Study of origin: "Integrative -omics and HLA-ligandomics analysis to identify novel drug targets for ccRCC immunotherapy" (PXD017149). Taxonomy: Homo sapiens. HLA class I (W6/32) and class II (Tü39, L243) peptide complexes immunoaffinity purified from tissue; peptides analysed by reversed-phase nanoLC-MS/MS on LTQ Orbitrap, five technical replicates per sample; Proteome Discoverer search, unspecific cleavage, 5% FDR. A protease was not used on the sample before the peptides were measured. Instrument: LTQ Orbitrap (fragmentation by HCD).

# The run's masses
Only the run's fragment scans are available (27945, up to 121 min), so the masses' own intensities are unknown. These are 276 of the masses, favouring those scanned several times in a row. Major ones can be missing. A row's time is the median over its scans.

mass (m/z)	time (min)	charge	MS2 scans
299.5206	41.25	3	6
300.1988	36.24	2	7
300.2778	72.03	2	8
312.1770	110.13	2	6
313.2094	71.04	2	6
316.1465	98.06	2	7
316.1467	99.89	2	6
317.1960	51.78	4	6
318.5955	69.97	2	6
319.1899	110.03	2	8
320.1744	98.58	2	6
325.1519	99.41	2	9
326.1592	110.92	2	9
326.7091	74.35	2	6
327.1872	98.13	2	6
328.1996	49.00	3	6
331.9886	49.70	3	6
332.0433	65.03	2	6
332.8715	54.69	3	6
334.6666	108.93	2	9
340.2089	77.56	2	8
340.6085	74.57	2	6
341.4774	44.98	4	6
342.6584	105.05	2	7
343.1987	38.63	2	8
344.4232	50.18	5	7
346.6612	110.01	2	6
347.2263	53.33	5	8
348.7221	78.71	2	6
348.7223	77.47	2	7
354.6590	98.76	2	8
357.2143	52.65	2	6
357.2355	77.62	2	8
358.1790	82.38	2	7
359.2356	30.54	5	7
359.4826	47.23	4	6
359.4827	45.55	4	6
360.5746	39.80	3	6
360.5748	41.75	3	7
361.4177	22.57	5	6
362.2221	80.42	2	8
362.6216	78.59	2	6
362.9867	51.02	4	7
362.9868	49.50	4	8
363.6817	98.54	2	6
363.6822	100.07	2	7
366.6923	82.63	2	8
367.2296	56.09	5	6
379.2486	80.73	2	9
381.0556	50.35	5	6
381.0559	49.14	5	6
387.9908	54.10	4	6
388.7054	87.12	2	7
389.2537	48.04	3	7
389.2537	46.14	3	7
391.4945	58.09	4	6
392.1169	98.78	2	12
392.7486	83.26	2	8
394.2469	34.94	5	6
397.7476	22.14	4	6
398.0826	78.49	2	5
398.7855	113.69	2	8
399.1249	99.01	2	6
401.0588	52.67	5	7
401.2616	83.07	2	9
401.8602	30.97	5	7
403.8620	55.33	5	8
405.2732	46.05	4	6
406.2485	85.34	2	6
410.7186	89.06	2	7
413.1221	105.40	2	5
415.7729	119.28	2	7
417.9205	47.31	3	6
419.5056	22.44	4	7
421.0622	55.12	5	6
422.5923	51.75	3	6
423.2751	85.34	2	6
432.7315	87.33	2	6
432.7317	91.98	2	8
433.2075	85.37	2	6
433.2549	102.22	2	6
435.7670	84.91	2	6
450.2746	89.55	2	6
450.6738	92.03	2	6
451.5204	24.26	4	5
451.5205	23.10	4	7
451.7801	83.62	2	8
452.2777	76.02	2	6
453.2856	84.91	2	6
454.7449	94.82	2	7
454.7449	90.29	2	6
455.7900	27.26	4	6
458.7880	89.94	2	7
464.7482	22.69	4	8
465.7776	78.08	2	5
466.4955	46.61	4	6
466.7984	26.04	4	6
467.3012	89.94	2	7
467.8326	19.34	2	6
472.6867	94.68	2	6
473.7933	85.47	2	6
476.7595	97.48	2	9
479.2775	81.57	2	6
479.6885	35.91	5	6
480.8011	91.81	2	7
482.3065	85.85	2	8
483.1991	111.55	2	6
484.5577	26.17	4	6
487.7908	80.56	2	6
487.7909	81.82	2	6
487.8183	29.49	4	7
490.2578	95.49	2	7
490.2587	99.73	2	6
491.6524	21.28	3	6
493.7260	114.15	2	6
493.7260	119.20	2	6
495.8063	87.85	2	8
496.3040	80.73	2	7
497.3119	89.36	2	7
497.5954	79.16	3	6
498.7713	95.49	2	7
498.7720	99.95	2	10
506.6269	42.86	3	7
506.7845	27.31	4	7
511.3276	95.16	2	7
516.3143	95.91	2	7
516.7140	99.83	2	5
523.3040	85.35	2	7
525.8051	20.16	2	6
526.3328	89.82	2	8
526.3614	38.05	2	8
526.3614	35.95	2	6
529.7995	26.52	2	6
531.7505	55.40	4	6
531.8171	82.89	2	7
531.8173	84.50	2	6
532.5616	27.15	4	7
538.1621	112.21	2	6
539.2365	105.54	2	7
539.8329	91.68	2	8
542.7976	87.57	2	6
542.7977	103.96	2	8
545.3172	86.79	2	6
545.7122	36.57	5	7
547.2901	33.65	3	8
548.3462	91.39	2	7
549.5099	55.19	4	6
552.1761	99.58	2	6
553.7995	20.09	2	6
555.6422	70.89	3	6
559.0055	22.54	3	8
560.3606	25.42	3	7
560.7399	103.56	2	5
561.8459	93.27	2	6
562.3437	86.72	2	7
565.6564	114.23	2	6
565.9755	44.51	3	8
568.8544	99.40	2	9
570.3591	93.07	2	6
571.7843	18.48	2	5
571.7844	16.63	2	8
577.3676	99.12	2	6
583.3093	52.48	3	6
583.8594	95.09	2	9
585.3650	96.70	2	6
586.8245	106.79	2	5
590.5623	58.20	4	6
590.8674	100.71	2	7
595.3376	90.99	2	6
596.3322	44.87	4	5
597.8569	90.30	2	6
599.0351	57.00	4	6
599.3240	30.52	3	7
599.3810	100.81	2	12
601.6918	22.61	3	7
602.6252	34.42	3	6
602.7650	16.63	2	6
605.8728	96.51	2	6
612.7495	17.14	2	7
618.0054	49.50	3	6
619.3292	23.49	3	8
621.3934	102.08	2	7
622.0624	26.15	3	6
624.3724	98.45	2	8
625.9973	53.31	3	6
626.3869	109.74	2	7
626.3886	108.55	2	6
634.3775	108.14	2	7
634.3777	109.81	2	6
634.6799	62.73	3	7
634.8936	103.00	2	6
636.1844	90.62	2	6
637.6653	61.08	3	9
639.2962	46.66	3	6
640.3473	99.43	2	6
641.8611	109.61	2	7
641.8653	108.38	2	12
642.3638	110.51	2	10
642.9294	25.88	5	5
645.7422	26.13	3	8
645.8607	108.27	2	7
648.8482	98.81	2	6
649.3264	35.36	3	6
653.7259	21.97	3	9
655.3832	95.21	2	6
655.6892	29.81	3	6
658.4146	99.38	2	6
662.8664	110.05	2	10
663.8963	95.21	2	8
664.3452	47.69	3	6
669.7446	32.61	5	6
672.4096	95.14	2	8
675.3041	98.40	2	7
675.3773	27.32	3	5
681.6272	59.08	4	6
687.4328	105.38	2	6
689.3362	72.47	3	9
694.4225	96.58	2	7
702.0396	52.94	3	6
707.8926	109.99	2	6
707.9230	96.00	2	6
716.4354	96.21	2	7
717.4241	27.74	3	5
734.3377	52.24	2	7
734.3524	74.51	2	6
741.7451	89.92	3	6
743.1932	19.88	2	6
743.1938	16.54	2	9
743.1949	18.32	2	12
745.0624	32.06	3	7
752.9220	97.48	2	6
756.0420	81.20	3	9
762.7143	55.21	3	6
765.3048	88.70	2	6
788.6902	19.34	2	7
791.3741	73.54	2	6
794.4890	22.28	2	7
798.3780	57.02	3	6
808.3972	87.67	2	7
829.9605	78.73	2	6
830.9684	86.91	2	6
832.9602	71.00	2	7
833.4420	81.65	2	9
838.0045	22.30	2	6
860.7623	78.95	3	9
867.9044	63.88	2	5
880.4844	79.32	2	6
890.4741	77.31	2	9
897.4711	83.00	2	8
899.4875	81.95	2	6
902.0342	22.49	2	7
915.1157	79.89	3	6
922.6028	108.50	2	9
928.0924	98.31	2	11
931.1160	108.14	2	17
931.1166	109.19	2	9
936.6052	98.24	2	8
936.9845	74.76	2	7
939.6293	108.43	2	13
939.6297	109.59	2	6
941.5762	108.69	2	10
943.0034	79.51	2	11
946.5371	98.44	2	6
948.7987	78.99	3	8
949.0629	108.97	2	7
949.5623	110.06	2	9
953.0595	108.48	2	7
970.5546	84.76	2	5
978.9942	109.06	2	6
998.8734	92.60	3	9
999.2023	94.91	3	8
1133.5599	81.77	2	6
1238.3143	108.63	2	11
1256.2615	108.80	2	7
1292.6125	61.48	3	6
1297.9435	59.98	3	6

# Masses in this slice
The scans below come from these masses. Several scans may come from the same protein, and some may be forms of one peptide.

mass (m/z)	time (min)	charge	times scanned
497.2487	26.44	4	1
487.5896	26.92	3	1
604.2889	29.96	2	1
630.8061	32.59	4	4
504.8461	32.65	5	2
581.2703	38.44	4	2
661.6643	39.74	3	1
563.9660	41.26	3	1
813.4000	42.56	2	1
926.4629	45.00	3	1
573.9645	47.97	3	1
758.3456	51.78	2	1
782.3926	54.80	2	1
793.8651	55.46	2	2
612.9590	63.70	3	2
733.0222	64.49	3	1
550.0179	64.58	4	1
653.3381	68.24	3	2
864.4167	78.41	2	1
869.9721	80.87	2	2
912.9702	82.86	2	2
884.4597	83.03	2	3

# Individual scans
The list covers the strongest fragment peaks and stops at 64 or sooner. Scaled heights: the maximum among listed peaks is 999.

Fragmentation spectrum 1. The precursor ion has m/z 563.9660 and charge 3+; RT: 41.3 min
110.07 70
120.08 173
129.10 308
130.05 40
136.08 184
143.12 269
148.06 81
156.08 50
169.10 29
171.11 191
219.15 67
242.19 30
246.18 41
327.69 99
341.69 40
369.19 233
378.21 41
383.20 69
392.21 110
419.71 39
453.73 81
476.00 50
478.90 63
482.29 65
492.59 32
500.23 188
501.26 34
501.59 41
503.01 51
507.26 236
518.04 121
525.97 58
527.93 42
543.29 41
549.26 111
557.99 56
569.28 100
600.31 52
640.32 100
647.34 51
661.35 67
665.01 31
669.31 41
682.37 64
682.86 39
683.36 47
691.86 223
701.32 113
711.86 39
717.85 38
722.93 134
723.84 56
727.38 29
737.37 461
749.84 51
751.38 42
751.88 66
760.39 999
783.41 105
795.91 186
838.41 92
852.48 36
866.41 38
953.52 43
Ranking:
- VAPERWITPAQREH - high
Fragment matches: y1 at 156.08, y4 at 569.28, y5 at 640.32, y6 at 737.37, y6++ at 369.19, y7 at 838.41, y7++ at 419.71, y10++ at 647.34, y11++ at 711.86, y12++ at 760.39, y12+++ at 507.26, y13++ at 795.91, b2 at 171.11, b7 at 852.48, b8 at 953.52, y12-H2O++ at 751.38, y12-NH3++ at 751.88, a2 at 143.12, int. AP at 169.10, int. PER at 383.20, int. PERWI at 682.37, int. PERWIT at 783.41, imm H at 110.07

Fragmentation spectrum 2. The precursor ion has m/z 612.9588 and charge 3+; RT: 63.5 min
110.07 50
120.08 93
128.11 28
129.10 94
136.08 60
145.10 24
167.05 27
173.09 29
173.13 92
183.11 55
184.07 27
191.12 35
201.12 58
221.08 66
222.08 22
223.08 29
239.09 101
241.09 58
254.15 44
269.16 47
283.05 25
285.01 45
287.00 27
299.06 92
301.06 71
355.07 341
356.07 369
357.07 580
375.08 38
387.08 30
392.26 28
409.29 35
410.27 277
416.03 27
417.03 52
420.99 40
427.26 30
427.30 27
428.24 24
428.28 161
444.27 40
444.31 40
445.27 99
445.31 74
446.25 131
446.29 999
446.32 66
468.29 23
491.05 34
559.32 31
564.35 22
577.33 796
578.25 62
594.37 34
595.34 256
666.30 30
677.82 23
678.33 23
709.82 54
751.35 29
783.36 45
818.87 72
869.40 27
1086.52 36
Ranking:
- VTAFSNMDDM[Oxidation]LQKAHL - fairly high
Fragment matches: y2 at 269.16, y4 at 468.29, y9 at 1086.52, y11++ at 666.30, y12++ at 709.82, y13++ at 783.36, y14++ at 818.87, y15++ at 869.40, b2 at 201.12, y12-CH4SO++ at 677.82, y13-CH4SO++ at 751.35, b2-H2O at 183.11, b3-H2O at 254.15, a2 at 173.13, imm H at 110.07, imm F at 120.08, y12-CH4SO++ isotope at 678.33

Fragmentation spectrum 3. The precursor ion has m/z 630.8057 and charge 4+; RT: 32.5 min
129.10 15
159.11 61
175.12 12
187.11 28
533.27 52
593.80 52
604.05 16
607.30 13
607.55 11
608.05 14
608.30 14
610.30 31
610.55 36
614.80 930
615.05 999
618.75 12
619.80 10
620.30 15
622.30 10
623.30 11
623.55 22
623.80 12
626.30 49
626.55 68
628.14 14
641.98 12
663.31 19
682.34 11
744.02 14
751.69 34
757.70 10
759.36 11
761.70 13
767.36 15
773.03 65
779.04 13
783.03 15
Ranking:
- SVSSSSYRRM[Oxidation]FGGPGTASRPSSSR - low
Fragment matches: y1 at 175.12, y5 at 533.27, y14++ at 682.34, y17+++ at 608.30, b2 at 187.11, b19+++ at 663.31, a2 at 159.11, precursor-CH4SO++++ at 614.80, precursor-H2O++++ at 626.30, precursor-NH3++++ at 626.55, precursor-CH4SO++++ isotope at 615.05

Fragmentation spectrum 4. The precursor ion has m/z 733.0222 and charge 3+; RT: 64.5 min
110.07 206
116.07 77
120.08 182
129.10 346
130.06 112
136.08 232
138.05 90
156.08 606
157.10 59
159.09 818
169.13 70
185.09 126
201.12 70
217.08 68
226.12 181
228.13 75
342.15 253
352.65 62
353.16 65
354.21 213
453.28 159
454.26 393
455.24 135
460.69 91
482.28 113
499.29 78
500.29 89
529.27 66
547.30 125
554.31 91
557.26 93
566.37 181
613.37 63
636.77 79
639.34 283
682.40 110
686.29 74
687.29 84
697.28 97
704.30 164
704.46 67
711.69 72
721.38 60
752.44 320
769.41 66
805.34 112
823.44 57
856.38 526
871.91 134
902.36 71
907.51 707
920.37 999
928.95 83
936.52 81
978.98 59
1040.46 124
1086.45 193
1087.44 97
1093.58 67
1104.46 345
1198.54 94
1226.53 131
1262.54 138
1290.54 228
Ranking:
- DGRDIM[Oxidation]TDPSWPQKVIWH - high
Fragment matches: y1 at 156.08, y2 at 342.15, y3 at 455.24, y4 at 554.31, y5 at 682.40, y7 at 907.51, y7++ at 454.26, y8 at 1093.58, y8++ at 547.30, y10++ at 639.34, b5 at 557.26, b6 at 704.30, b6++ at 352.65, b7 at 805.34, b8 at 920.37, b8++ at 460.69, b10 at 1104.46, b11 at 1290.54, b15++ at 871.91, b6-H2O at 686.29, b8-CH4SO at 856.38, b8-H2O at 902.36, b10-CH4SO at 1040.46, b10-H2O at 1086.45, b10-NH3 at 1087.44, b11-CH4SO at 1226.53, b11-H2O++ at 636.77, a5 at 529.27, a11 at 1262.54, precursor-CH4SO+++ at 711.69, int. PS-CO at 157.10, int. PS at 185.09, int. TD at 217.08, int. PQ at 226.12, int. PQK at 354.21, int. PQKV at 453.28, int. PQKVI at 566.37, int. PQKVIW at 752.44, imm H at 110.07, imm W at 159.09

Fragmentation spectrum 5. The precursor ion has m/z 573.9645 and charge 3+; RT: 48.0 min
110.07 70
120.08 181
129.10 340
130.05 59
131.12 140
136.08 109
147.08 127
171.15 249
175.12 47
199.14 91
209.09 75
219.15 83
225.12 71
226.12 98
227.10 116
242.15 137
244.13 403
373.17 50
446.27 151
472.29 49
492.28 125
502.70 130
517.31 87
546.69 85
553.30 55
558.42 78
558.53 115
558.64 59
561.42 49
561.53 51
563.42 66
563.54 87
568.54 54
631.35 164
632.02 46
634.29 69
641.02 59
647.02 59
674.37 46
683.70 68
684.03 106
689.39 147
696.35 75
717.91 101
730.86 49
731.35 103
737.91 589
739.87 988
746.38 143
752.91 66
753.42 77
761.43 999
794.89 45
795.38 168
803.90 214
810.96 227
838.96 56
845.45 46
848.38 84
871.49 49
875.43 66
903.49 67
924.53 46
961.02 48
Ranking:
- LQSFRQDVDNASLAR - high
Fragment matches: y1 at 175.12, y4 at 446.27, y5 at 517.31, y6 at 631.35, y7 at 746.38, y8 at 845.45, y12++ at 696.35, y13++ at 739.87, y14++ at 803.90, b2 at 242.15, b7 at 875.43, y13-H2O++ at 730.86, y13-NH3++ at 731.35, y14-H2O++ at 794.89, y14-NH3++ at 795.38, b2-NH3 at 225.12, imm F at 120.08

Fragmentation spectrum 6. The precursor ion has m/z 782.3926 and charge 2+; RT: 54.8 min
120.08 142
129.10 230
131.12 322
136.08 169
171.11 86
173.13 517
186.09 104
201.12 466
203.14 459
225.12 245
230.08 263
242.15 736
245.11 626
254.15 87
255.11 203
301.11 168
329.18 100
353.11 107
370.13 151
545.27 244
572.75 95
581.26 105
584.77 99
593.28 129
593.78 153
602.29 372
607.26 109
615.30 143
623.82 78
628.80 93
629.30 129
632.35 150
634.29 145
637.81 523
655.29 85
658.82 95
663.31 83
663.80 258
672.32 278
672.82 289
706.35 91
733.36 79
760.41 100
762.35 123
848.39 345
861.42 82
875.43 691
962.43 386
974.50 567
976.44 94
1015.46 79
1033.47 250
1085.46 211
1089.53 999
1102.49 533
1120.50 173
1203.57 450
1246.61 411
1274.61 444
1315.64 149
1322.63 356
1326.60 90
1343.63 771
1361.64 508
Ranking:
- LQSFRQDVDNASLA - high
Fragment matches: y2 at 203.14, y12 at 1322.63, b2 at 242.15, b3 at 329.18, b5 at 632.35, b6 at 760.41, b7 at 875.43, b8 at 974.50, b9 at 1089.53, b9++ at 545.27, b10 at 1203.57, b10++ at 602.29, b11 at 1274.61, b11++ at 637.81, b12 at 1361.64, y7-NH3 at 672.32, b2-NH3 at 225.12, b10-H2O++ at 593.28, b10-NH3++ at 593.78, b11-H2O++ at 628.80, b11-NH3++ at 629.30, b12-H2O at 1343.63, b12-NH3++ at 672.82, a11 at 1246.61, int. SL-CO at 173.13, int. NA at 186.09, int. SL at 201.12, int. DN at 230.08, int. DNA at 301.11, imm F at 120.08

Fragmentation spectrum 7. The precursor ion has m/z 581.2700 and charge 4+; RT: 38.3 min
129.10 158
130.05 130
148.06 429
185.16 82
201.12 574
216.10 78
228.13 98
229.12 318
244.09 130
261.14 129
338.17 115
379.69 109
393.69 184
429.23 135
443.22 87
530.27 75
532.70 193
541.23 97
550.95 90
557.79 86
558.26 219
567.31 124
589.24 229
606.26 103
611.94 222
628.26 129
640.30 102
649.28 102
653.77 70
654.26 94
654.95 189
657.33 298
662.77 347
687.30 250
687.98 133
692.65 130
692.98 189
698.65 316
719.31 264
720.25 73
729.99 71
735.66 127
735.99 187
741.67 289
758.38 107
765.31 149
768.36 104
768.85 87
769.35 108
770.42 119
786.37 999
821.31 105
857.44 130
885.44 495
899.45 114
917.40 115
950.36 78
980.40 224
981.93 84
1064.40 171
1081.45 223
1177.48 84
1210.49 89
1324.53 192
Ranking:
- VETRDGQVINETSQHHDDLE - high
Fragment matches: y1 at 148.06, y2 at 261.14, y5 at 628.26, y6 at 765.31, y8 at 980.40, y9 at 1081.45, y9++ at 541.23, y10 at 1210.49, y11 at 1324.53, y11++ at 662.77, y12++ at 719.31, y13++ at 768.85, y18+++ at 698.65, y19+++ at 741.67, b2 at 229.12, b7 at 786.37, b7++ at 393.69, b8 at 885.44, b8++ at 443.22, b18+++ at 687.98, y1-H2O at 130.05, y11-H2O++ at 653.77, y11-NH3++ at 654.26, b6-H2O at 640.30, b7-H2O at 768.36, b7-NH3 at 769.35, a2 at 201.12, a7 at 758.38, a8 at 857.44, int. SQ at 216.10, int. QV at 228.13, int. NE at 244.09

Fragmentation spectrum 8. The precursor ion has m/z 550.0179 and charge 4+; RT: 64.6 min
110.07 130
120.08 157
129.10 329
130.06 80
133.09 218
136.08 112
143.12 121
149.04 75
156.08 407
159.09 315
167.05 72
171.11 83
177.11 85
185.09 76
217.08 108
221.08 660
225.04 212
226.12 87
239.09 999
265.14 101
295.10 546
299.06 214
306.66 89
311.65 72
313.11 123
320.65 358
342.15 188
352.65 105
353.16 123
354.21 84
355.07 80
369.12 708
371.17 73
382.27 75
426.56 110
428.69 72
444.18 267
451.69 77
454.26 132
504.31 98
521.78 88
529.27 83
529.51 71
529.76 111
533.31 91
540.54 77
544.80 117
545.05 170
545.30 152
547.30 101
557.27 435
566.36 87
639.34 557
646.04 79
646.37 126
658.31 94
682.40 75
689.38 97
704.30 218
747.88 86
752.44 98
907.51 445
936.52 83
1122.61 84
Same neutral mass as scan 4, in a different charge state and at about the same time. Recurring here: scan 4's b6++, y1, y2, y5, y7, y7++, y8++ and y10++.
Ranking:
- DGRDIM[Oxidation]TDPSWPQKVIWH - high
Fragment matches: y1 at 156.08, y2 at 342.15, y5 at 682.40, y7 at 907.51, y7++ at 454.26, y8++ at 547.30, y10++ at 639.34, y10+++ at 426.56, b4 at 444.18, b5 at 557.27, b6 at 704.30, b6++ at 352.65, b8-H2O++ at 451.69, int. PSW-H2O at 353.16, int. PQK at 354.21, int. PSW at 371.17, int. PQKVI at 566.36, int. PQKVIW at 752.44, imm H at 110.07, imm W at 159.09

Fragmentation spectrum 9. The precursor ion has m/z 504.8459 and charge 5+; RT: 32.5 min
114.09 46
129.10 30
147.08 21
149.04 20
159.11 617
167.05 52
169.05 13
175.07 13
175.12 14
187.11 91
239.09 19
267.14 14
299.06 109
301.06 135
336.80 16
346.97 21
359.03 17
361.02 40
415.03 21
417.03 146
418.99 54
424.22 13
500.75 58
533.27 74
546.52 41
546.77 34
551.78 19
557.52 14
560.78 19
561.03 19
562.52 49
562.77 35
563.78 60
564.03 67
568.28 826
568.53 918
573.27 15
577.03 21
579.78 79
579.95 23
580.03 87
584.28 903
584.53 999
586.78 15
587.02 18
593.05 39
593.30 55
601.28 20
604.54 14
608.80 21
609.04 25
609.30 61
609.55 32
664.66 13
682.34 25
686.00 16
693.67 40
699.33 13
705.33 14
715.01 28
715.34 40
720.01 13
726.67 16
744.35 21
Ranking:
- SVSSSSYRRM[Oxidation]FGGPGTASRPSSSR - fairly high
Fragment matches: y1 at 175.12, y5 at 533.27, y5++ at 267.14, y8++ at 424.22, y11++ at 551.78, y13++ at 608.80, y14++ at 682.34, b2 at 187.11, a2 at 159.11

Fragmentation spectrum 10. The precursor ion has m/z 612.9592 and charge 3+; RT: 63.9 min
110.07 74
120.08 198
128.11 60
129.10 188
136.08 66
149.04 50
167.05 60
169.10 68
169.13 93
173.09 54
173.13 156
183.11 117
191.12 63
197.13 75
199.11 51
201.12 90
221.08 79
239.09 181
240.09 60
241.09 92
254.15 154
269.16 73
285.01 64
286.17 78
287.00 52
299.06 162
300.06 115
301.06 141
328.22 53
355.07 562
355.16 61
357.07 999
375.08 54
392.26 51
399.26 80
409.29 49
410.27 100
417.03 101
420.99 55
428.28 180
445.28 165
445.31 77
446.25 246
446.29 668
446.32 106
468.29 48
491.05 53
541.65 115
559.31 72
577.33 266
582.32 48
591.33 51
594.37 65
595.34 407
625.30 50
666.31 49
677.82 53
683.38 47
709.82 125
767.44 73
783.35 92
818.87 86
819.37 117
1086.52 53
Same precursor as scan 2 and at about the same time. The peaks in common include that scan's b2, y2, y4, y9, y11++, y12++, y13++ and y14++.
Ranking:
- VTAFSNMDDM[Oxidation]LQKAHL - medium
- VTAFSNM[Oxidation]DDMLQKAHL - very low
Too few site-determining ions to place the modification firmly.
Fragment matches (top candidate): y2 at 269.16, y4 at 468.29, y9 at 1086.52, y11++ at 666.31, y12++ at 709.82, y13++ at 783.35, y14++ at 818.87, b2 at 201.12, y12-CH4SO++ at 677.82, b2-H2O at 183.11, b3-H2O at 254.15, a2 at 173.13, imm H at 110.07, imm F at 120.08, y14++ isotope at 819.37

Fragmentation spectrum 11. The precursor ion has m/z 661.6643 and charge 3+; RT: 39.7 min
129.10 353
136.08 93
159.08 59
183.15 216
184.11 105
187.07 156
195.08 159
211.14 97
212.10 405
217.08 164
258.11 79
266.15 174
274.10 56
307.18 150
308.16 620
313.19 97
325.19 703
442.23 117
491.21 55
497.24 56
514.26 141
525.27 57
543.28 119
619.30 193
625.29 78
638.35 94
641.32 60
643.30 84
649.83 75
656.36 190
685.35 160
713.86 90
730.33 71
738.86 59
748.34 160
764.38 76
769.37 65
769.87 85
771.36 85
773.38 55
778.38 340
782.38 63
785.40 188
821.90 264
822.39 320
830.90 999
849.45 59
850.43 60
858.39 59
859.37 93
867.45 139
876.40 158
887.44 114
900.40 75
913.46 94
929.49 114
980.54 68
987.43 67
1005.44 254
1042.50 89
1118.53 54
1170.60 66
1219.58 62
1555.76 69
Ranking:
- ESPPPAGPLLNGAPAGESPQP - low
Fragment matches: y8 at 782.38, b2 at 217.08, b17 at 1555.76

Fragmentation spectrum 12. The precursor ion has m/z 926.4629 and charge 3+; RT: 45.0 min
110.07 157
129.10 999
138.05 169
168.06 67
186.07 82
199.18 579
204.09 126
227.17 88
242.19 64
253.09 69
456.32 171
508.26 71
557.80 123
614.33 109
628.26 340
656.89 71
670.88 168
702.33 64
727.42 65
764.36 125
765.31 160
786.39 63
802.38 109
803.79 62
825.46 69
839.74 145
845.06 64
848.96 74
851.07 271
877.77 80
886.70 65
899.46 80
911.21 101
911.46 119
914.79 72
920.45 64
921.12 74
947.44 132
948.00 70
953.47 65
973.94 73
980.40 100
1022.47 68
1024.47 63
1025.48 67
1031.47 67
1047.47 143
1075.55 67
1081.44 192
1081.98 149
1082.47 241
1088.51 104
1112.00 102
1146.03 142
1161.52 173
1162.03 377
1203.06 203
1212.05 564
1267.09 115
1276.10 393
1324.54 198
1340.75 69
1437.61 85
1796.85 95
Against scan 7, the neutral mass is about 455.32 Da heavier. Recurring here: scan 7's y5, y6, y8, y9 and y11. Moved by the same mass, divided by the ion's charge: scan 7's b8 to 1340.75 (b12 here), b8++ to 670.88 (b12++ here).
Ranking:
- LIKTVETRDGQVINETSQHHDDLE - fairly high
Fragment matches: y5 at 628.26, y6 at 765.31, y8 at 980.40, y9 at 1081.44, y11 at 1324.54, y12 at 1437.61, y18++ at 1047.47, y19++ at 1112.00, y20++ at 1161.52, y21++ at 1212.05, y22++ at 1276.10, y22+++ at 851.07, b2 at 227.17, b4 at 456.32, b12 at 1340.75, b12++ at 670.88, b13++ at 727.42, b15++ at 848.96, b19++ at 1075.55, y21-H2O++ at 1203.06, y22-H2O++ at 1267.09, a2 at 199.18, precursor-H2O+++ at 920.45, int. IK at 242.19, int. HD at 253.09, imm H at 110.07, y20++ isotope at 1162.03

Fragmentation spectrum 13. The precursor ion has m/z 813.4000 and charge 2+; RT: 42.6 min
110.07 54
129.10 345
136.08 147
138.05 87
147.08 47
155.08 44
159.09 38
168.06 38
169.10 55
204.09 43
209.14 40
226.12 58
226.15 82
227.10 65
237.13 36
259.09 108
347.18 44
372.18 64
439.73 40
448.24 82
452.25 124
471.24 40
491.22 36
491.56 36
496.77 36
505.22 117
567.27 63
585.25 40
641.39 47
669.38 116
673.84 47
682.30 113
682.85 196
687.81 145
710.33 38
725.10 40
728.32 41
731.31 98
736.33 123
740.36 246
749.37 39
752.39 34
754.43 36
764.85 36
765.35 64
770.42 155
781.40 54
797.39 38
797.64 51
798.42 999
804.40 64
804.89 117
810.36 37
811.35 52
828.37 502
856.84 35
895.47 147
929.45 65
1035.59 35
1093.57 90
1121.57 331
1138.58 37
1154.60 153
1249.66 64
Ranking:
- WGARVVEPPEKDDQ - high
Fragment matches: y1 at 147.08, y4 at 505.22, y6 at 731.31, y7 at 828.37, b4 at 471.24, b6 at 669.38, b7 at 798.42, b8 at 895.47, b8++ at 448.24, b9++ at 496.77, b10 at 1121.57, b11 at 1249.66, b12++ at 682.85, b13++ at 740.36, y7-H2O at 810.36, y7-NH3 at 811.35, b7-NH3 at 781.40, b8-NH3++ at 439.73, b12-H2O++ at 673.84, a6 at 641.39, a7 at 770.42, a10 at 1093.57, precursor-H2O++ at 804.40, precursor-NH3++ at 804.89, int. EP at 227.10, int. PPEK at 452.25, int. PPEKD at 567.27, int. PEKDD at 585.25, int. PPEKDD at 682.30, imm W at 159.09

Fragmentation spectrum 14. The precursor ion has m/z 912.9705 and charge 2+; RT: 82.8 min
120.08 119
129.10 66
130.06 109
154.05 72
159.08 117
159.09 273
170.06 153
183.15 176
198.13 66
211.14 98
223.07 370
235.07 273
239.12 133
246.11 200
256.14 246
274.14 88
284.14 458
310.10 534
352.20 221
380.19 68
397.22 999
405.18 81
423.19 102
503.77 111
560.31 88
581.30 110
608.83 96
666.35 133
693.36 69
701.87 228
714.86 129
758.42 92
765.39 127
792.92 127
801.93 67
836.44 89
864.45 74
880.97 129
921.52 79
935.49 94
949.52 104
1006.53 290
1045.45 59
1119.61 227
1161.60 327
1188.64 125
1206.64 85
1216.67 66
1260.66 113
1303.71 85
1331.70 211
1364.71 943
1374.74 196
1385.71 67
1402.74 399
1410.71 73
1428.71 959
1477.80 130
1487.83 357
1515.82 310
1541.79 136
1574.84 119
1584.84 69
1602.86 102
Ranking:
- WPIPGERIPDVAALSM[Oxidation]G - high
Fragment matches: y2 at 223.07, y3 at 310.10, y4 at 423.19, y14 at 1428.71, y14++ at 714.86, y15 at 1541.79, b2 at 284.14, b3 at 397.22, b7 at 836.44, b8 at 949.52, b10 at 1161.60, b10++ at 581.30, b11 at 1260.66, b12 at 1331.70, b12++ at 666.35, b13 at 1402.74, b13++ at 701.87, b14 at 1515.82, b14++ at 758.42, b15 at 1602.86, b15++ at 801.93, y2-CH4SO at 159.08, y3-CH4SO at 246.11, y4-H2O at 405.18, y14-CH4SO at 1364.71, y14-H2O at 1410.71, y15-CH4SO at 1477.80, y16-CH4SO at 1574.84, b13-NH3 at 1385.71, b13-NH3++ at 693.36, b15-H2O at 1584.84, b15-H2O++ at 792.92, a2 at 256.14, a8 at 921.52, a12 at 1303.71, a13 at 1374.74, a14 at 1487.83, precursor-CH4SO++ at 880.97, int. PI-CO at 183.15, int. PI at 211.14, int. SM[Oxidation] at 235.07, imm W at 159.09

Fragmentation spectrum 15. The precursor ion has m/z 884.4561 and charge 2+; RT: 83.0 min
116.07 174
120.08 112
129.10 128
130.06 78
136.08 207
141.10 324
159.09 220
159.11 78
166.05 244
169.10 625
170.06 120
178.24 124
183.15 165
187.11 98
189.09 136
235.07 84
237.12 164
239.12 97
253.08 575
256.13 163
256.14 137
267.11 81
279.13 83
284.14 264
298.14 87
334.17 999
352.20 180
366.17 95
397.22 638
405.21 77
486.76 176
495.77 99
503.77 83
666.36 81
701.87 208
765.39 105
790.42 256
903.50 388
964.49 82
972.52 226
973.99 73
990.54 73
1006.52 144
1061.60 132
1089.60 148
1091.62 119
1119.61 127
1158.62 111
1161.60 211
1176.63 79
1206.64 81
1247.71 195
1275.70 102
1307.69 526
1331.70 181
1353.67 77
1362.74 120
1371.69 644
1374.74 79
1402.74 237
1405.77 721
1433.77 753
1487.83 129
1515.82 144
Relative to scan 14, this peptide measures about 57.03 Da lighter. Recurring here: scan 14's b2, b3, b10, b12, b12++, b13, b13++ and b14. Shifted by that mass: scan 14's y3 to 253.08 (y2 here), y4 to 366.17 (y3 here), y14 to 1371.69 (y13 here).
Ranking:
- WPIPGERIPDVAALSM[Oxidation] - fairly high
Fragment matches: y1 at 166.05, y2 at 253.08, y3 at 366.17, y13 at 1371.69, b2 at 284.14, b3 at 397.22, b10 at 1161.60, b12 at 1331.70, b12++ at 666.36, b13 at 1402.74, b13++ at 701.87, b14 at 1515.82, y2-CH4SO at 189.09, y2-H2O at 235.07, y13-CH4SO at 1307.69, y13-H2O at 1353.67, a2 at 256.14, a13 at 1374.74, a14 at 1487.83, imm W at 159.09

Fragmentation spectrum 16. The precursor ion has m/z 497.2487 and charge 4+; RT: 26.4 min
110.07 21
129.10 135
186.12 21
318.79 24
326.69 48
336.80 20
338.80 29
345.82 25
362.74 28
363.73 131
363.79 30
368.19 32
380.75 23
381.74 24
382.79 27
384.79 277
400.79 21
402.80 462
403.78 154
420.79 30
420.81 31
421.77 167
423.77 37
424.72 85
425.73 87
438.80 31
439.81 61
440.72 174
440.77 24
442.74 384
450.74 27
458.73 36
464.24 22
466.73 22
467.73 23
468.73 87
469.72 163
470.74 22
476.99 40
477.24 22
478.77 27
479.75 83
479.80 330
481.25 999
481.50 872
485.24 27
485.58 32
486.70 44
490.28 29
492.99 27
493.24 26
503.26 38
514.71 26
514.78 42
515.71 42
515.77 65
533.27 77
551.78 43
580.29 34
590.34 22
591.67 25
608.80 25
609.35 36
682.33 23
Against scan 9, this peptide measures about 534.23 Da lighter. The peaks in common include scan 9's y5, y11++, y13++ and y14++.
Ranking:
- YRRM[Oxidation]FGGPGTASRPSSSR - fairly high
Fragment matches: y5 at 533.27, y10++ at 503.26, y11++ at 551.78, y11+++ at 368.19, y12++ at 580.29, y13++ at 608.80, y14++ at 682.33, b13+++ at 485.24, precursor-CH4SO++++ at 481.25, precursor-NH3++++ at 492.99, precursor-CH4SO++++ isotope at 481.50, b13+++ isotope at 485.58, precursor-NH3++++ isotope at 493.24

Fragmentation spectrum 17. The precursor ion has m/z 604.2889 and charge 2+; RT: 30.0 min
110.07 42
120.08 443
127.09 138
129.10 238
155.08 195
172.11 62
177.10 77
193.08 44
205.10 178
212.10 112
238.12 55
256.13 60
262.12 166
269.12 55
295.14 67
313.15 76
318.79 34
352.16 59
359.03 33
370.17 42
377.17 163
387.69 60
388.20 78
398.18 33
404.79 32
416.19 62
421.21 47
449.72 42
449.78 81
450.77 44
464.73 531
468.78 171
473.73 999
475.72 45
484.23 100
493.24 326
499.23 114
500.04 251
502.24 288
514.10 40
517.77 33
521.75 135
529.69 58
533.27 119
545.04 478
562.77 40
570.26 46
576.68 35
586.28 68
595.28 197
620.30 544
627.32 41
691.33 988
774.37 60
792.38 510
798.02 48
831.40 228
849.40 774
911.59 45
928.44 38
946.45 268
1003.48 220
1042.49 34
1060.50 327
Ranking:
- FGGPGTASRPSSS - high
Fragment matches: y2 at 193.08, y4 at 377.17, y5 at 533.27, y6 at 620.30, y7 at 691.33, y8 at 792.38, y9 at 849.40, y10 at 946.45, y10++ at 473.73, y11 at 1003.48, y11++ at 502.24, y12 at 1060.50, b2 at 205.10, b3 at 262.12, b5 at 416.19, y8-H2O at 774.37, y8-H2O++ at 387.69, y10-H2O at 928.44, y10-H2O++ at 464.73, y11-H2O++ at 493.24, y12-H2O at 1042.49, y12-H2O++ at 521.75, b5-H2O at 398.18, b6-H2O at 499.23, b7-H2O at 570.26, a2 at 177.10, a5 at 388.20, precursor-H2O++ at 595.28, int. GP-CO at 127.09, int. GP at 155.08, int. GGP at 212.10, int. PGT-H2O at 238.12, int. PGT at 256.13, int. GGPG at 269.12, int. GPGT at 313.15, imm F at 120.08

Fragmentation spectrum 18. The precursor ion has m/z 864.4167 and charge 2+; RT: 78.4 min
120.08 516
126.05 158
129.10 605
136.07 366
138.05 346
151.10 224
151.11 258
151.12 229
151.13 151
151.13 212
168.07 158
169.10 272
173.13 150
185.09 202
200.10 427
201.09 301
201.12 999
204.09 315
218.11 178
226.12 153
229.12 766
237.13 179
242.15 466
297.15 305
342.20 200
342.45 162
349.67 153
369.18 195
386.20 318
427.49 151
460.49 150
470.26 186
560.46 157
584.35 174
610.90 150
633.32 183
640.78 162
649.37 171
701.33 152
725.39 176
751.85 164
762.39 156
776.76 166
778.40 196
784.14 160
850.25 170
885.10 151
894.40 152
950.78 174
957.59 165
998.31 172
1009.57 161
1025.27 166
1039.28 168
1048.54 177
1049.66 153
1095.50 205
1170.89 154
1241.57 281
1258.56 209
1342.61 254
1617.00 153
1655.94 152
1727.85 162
Ranking:
- DILQYIQDHDTPAQA - high
Fragment matches: y2 at 218.11, y4 at 386.20, y10 at 1095.50, y11 at 1258.56, b2 at 229.12, b3 at 342.20, b4 at 470.26, b5 at 633.32, b10 at 1241.57, b11 at 1342.61, y2-H2O at 200.10, y2-NH3 at 201.09, y4-NH3 at 369.18, a2 at 201.12, int. PAQ at 297.15, imm Y at 136.07

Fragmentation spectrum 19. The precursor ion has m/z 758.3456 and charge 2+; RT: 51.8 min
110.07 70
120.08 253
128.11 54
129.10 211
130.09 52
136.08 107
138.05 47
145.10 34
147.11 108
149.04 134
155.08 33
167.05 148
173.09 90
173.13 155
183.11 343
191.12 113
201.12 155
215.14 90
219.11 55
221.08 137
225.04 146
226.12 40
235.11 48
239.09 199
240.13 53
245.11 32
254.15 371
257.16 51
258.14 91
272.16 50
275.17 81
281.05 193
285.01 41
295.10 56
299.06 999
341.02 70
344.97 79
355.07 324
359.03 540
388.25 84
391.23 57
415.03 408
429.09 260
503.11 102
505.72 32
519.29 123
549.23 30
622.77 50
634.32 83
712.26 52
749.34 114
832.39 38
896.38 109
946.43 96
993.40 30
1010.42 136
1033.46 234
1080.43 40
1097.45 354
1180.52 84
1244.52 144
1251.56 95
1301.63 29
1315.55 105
Compared with scan 2, this peptide measures about 321.18 Da lighter. Shared peaks include scan 2's b2. Moved by the same mass, divided by the ion's charge: scan 2's y4 to 147.11 (y1 here), y11++ to 505.72 (y8++ here), y12++ to 549.23 (y9++ here), y13++ to 622.77 (y10++ here).
Ranking:
- VTAFSNM[Oxidation]DDMLQK - high
Fragment matches: y1 at 147.11, y2 at 275.17, y3 at 388.25, y4 at 519.29, y5 at 634.32, y6 at 749.34, y7 at 896.38, y8 at 1010.42, y8++ at 505.72, y9 at 1097.45, y9++ at 549.23, y10 at 1244.52, y10++ at 622.77, y11 at 1315.55, b2 at 201.12, b3 at 272.16, y1-H2O at 129.10, y1-NH3 at 130.09, y2-H2O at 257.16, y2-NH3 at 258.14, y7-CH4SO at 832.39, y8-CH4SO at 946.43, y8-NH3 at 993.40, y9-CH4SO at 1033.46, y9-NH3 at 1080.43, y10-CH4SO at 1180.52, y11-CH4SO at 1251.56, b2-H2O at 183.11, b3-H2O at 254.15, a2 at 173.13, imm F at 120.08

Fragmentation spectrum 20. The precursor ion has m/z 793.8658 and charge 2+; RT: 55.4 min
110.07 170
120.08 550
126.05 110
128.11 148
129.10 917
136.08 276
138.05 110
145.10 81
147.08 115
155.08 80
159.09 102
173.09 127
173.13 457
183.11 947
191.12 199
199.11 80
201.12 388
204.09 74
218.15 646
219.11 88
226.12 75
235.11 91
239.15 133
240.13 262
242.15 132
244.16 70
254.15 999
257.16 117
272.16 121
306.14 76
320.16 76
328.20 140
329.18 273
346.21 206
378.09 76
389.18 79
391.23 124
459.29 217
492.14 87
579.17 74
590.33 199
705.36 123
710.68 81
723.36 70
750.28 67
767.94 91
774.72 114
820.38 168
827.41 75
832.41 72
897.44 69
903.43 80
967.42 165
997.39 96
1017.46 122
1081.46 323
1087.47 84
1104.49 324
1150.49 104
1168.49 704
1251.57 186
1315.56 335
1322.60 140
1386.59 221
Relative to scan 19, the neutral mass is about 71.04 Da heavier. The peaks in common include scan 19's b2 and b3. Moved by the same mass: that scan's y1 to 218.15 (y2 here), y2 to 346.21 (y3 here), y3 to 459.29 (y4 here), y4 to 590.33 (y5 here), y5 to 705.36 (y6 here).
Ranking:
- VTAFSNM[Oxidation]DDMLQKA - high
Fragment matches: y2 at 218.15, y3 at 346.21, y4 at 459.29, y5 at 590.33, y6 at 705.36, y7 at 820.38, y8 at 967.42, y9 at 1081.46, y10 at 1168.49, y11 at 1315.56, y12 at 1386.59, b2 at 201.12, b3 at 272.16, b9 at 997.39, y3-H2O at 328.20, y3-NH3 at 329.18, y8-CH4SO at 903.43, y9-CH4SO at 1017.46, y10-CH4SO at 1104.49, y10-H2O at 1150.49, y11-CH4SO at 1251.57, y12-CH4SO at 1322.60, b2-H2O at 183.11, b3-H2O at 254.15, a2 at 173.13, a3 at 244.16, int. TA-CO at 145.10, int. TA-H2O at 155.08, int. TA at 173.09, int. AF-CO at 191.12, int. AF at 219.11, int. FS at 235.11, int. LQ at 242.15, int. QK at 257.16, int. AFS at 306.14, int. TAF at 320.16, int. M[Oxidation]DD at 378.09, int. NM[Oxidation]DD at 492.14, imm F at 120.08

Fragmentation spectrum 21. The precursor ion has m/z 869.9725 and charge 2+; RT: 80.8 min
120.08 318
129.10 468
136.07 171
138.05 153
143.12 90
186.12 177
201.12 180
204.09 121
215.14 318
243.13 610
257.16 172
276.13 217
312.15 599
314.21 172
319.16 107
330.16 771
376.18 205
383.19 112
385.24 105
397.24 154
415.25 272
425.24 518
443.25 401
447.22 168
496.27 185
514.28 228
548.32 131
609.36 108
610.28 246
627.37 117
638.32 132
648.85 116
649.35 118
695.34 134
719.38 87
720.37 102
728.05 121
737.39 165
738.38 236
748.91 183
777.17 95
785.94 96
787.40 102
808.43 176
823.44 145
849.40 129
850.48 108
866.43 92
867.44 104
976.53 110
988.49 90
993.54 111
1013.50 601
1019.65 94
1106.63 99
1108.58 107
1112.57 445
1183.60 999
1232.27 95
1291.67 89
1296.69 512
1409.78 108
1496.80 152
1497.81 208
Ranking:
- IESLIAVFQKYAGKDG - high
Fragment matches: y3 at 319.16, y4 at 376.18, y5 at 447.22, y6 at 610.28, y7 at 738.38, y8 at 866.43, y9 at 1013.50, y10 at 1112.57, y11 at 1183.60, y12 at 1296.69, y12++ at 648.85, y13 at 1409.78, y14 at 1496.80, y14++ at 748.91, b2 at 243.13, b3 at 330.16, b4 at 443.25, b6 at 627.37, y7-H2O at 720.37, y8-NH3 at 849.40, b3-H2O at 312.15, b4-H2O at 425.24, b6-H2O at 609.36, b15-H2O++ at 823.44, a2 at 215.14, a4 at 415.25, int. GK at 186.12, int. SL at 201.12, int. QK at 257.16, int. FQ at 276.13, int. SLI at 314.21, int. SLIA at 385.24, imm F at 120.08, imm Y at 136.07, y12++ isotope at 649.35, y14 isotope at 1497.81

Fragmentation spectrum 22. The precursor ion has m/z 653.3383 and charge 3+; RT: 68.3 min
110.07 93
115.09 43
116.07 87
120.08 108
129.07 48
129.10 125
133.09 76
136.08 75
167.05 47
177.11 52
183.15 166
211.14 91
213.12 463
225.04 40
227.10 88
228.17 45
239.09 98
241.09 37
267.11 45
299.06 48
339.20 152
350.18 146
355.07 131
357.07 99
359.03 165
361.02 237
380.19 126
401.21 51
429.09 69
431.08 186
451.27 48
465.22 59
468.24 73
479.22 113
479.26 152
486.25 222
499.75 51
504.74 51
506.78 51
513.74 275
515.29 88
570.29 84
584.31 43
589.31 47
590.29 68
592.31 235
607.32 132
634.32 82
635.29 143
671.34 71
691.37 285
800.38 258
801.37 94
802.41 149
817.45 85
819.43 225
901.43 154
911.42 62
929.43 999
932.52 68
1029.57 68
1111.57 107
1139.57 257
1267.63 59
Ranking:
- PVPSASDFQPLRYLDGVP - fairly high
Fragment matches: y1 at 116.07, y7 at 819.43, y8 at 932.52, y9 at 1029.57, y9++ at 515.29, b8 at 801.37, b9 at 929.43, b11 at 1139.57, y7-NH3 at 802.41, y7-H2O++ at 401.21, y9-NH3++ at 506.78, b9-H2O at 911.42, a9 at 901.43, a11 at 1111.57, int. QPL at 339.20, imm F at 120.08, imm Y at 136.08

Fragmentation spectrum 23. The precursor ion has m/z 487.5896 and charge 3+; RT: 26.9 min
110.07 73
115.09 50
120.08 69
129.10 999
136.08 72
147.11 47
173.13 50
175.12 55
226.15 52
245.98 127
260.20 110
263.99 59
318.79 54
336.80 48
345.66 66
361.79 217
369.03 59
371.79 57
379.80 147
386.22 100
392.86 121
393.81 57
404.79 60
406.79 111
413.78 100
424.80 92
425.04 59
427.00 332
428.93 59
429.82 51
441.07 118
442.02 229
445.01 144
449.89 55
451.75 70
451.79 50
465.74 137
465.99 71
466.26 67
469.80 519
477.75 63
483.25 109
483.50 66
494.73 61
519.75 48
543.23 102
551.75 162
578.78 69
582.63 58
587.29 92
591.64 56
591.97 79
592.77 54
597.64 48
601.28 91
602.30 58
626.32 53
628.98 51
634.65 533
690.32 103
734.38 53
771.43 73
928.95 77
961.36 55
Ranking:
- M[Oxidation]RKEEPSNNVKL - fairly high
Fragment matches: y2 at 260.20, y7 at 771.43, y7++ at 386.22, b5 at 690.32, b5++ at 345.66, b8++ at 494.73, b9++ at 551.75, b10++ at 601.28, b5-CH4SO at 626.32, b9-NH3++ at 543.23, b10-NH3++ at 592.77

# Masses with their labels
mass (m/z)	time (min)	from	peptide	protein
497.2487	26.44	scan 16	YRRM[Oxidation]FGGPGTASRPSSSR	VIM
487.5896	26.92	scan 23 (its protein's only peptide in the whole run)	M[Oxidation]RKEEPSNNVKL	KPNB1 (rests on one peptide)
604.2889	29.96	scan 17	FGGPGTASRPSSS	VIM
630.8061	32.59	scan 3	SVSSSSYRRM[Oxidation]FGGPGTASRPSSSR (uncertain)	VIM, if the peptide is right
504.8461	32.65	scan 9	SVSSSSYRRM[Oxidation]FGGPGTASRPSSSR	VIM
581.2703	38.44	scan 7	VETRDGQVINETSQHHDDLE	VIM
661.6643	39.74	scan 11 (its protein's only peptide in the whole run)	ESPPPAGPLLNGAPAGESPQP (uncertain)	NIBAN2, if the peptide is right (rests on one peptide)
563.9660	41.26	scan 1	VAPERWITPAQREH	COL15A1
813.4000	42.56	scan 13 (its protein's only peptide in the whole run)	WGARVVEPPEKDDQ	PRAP1 (rests on one peptide)
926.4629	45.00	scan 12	LIKTVETRDGQVINETSQHHDDLE	VIM
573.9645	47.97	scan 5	LQSFRQDVDNASLAR	VIM
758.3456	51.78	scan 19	VTAFSNM[Oxidation]DDMLQK	COL15A1
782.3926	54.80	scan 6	LQSFRQDVDNASLA	VIM
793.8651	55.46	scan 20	VTAFSNM[Oxidation]DDMLQKA	COL15A1
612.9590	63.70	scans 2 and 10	VTAFSNMDDM[Oxidation]LQKAHL	COL15A1
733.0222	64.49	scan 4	DGRDIM[Oxidation]TDPSWPQKVIWH	COL15A1
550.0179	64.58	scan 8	DGRDIM[Oxidation]TDPSWPQKVIWH	COL15A1
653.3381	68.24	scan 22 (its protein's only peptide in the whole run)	PVPSASDFQPLRYLDGVP	GLIS2 (rests on one peptide)
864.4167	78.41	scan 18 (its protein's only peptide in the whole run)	DILQYIQDHDTPAQA	HS1BP3 (rests on one peptide)
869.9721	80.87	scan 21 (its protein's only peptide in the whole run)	IESLIAVFQKYAGKDG	S100A11 (rests on one peptide)
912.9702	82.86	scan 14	WPIPGERIPDVAALSM[Oxidation]G	ATP6AP2
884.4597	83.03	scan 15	WPIPGERIPDVAALSM[Oxidation]	ATP6AP2

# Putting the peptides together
- Scans 1, 2, 4, 8, 10, 19 and 20: 5 peptides of Collagen alpha-1(XV) chain (COL15A1, P39059). These scans cover residues 541-554, 1135-1150 and 1308-1325 of its 1388 residues.
- Scans 5, 6, 7, 9, 12, 16 and 17: 7 peptides of Vimentin (VIM, P08670). These scans cover residues 5-28, 203-217 and 443-466 of its 466 residues. Scan 3 may belong here too.
- Scans 14 and 15: 2 peptides of Renin receptor (ATP6AP2, O75787). These scans cover residues 35-51 of its 350 residues.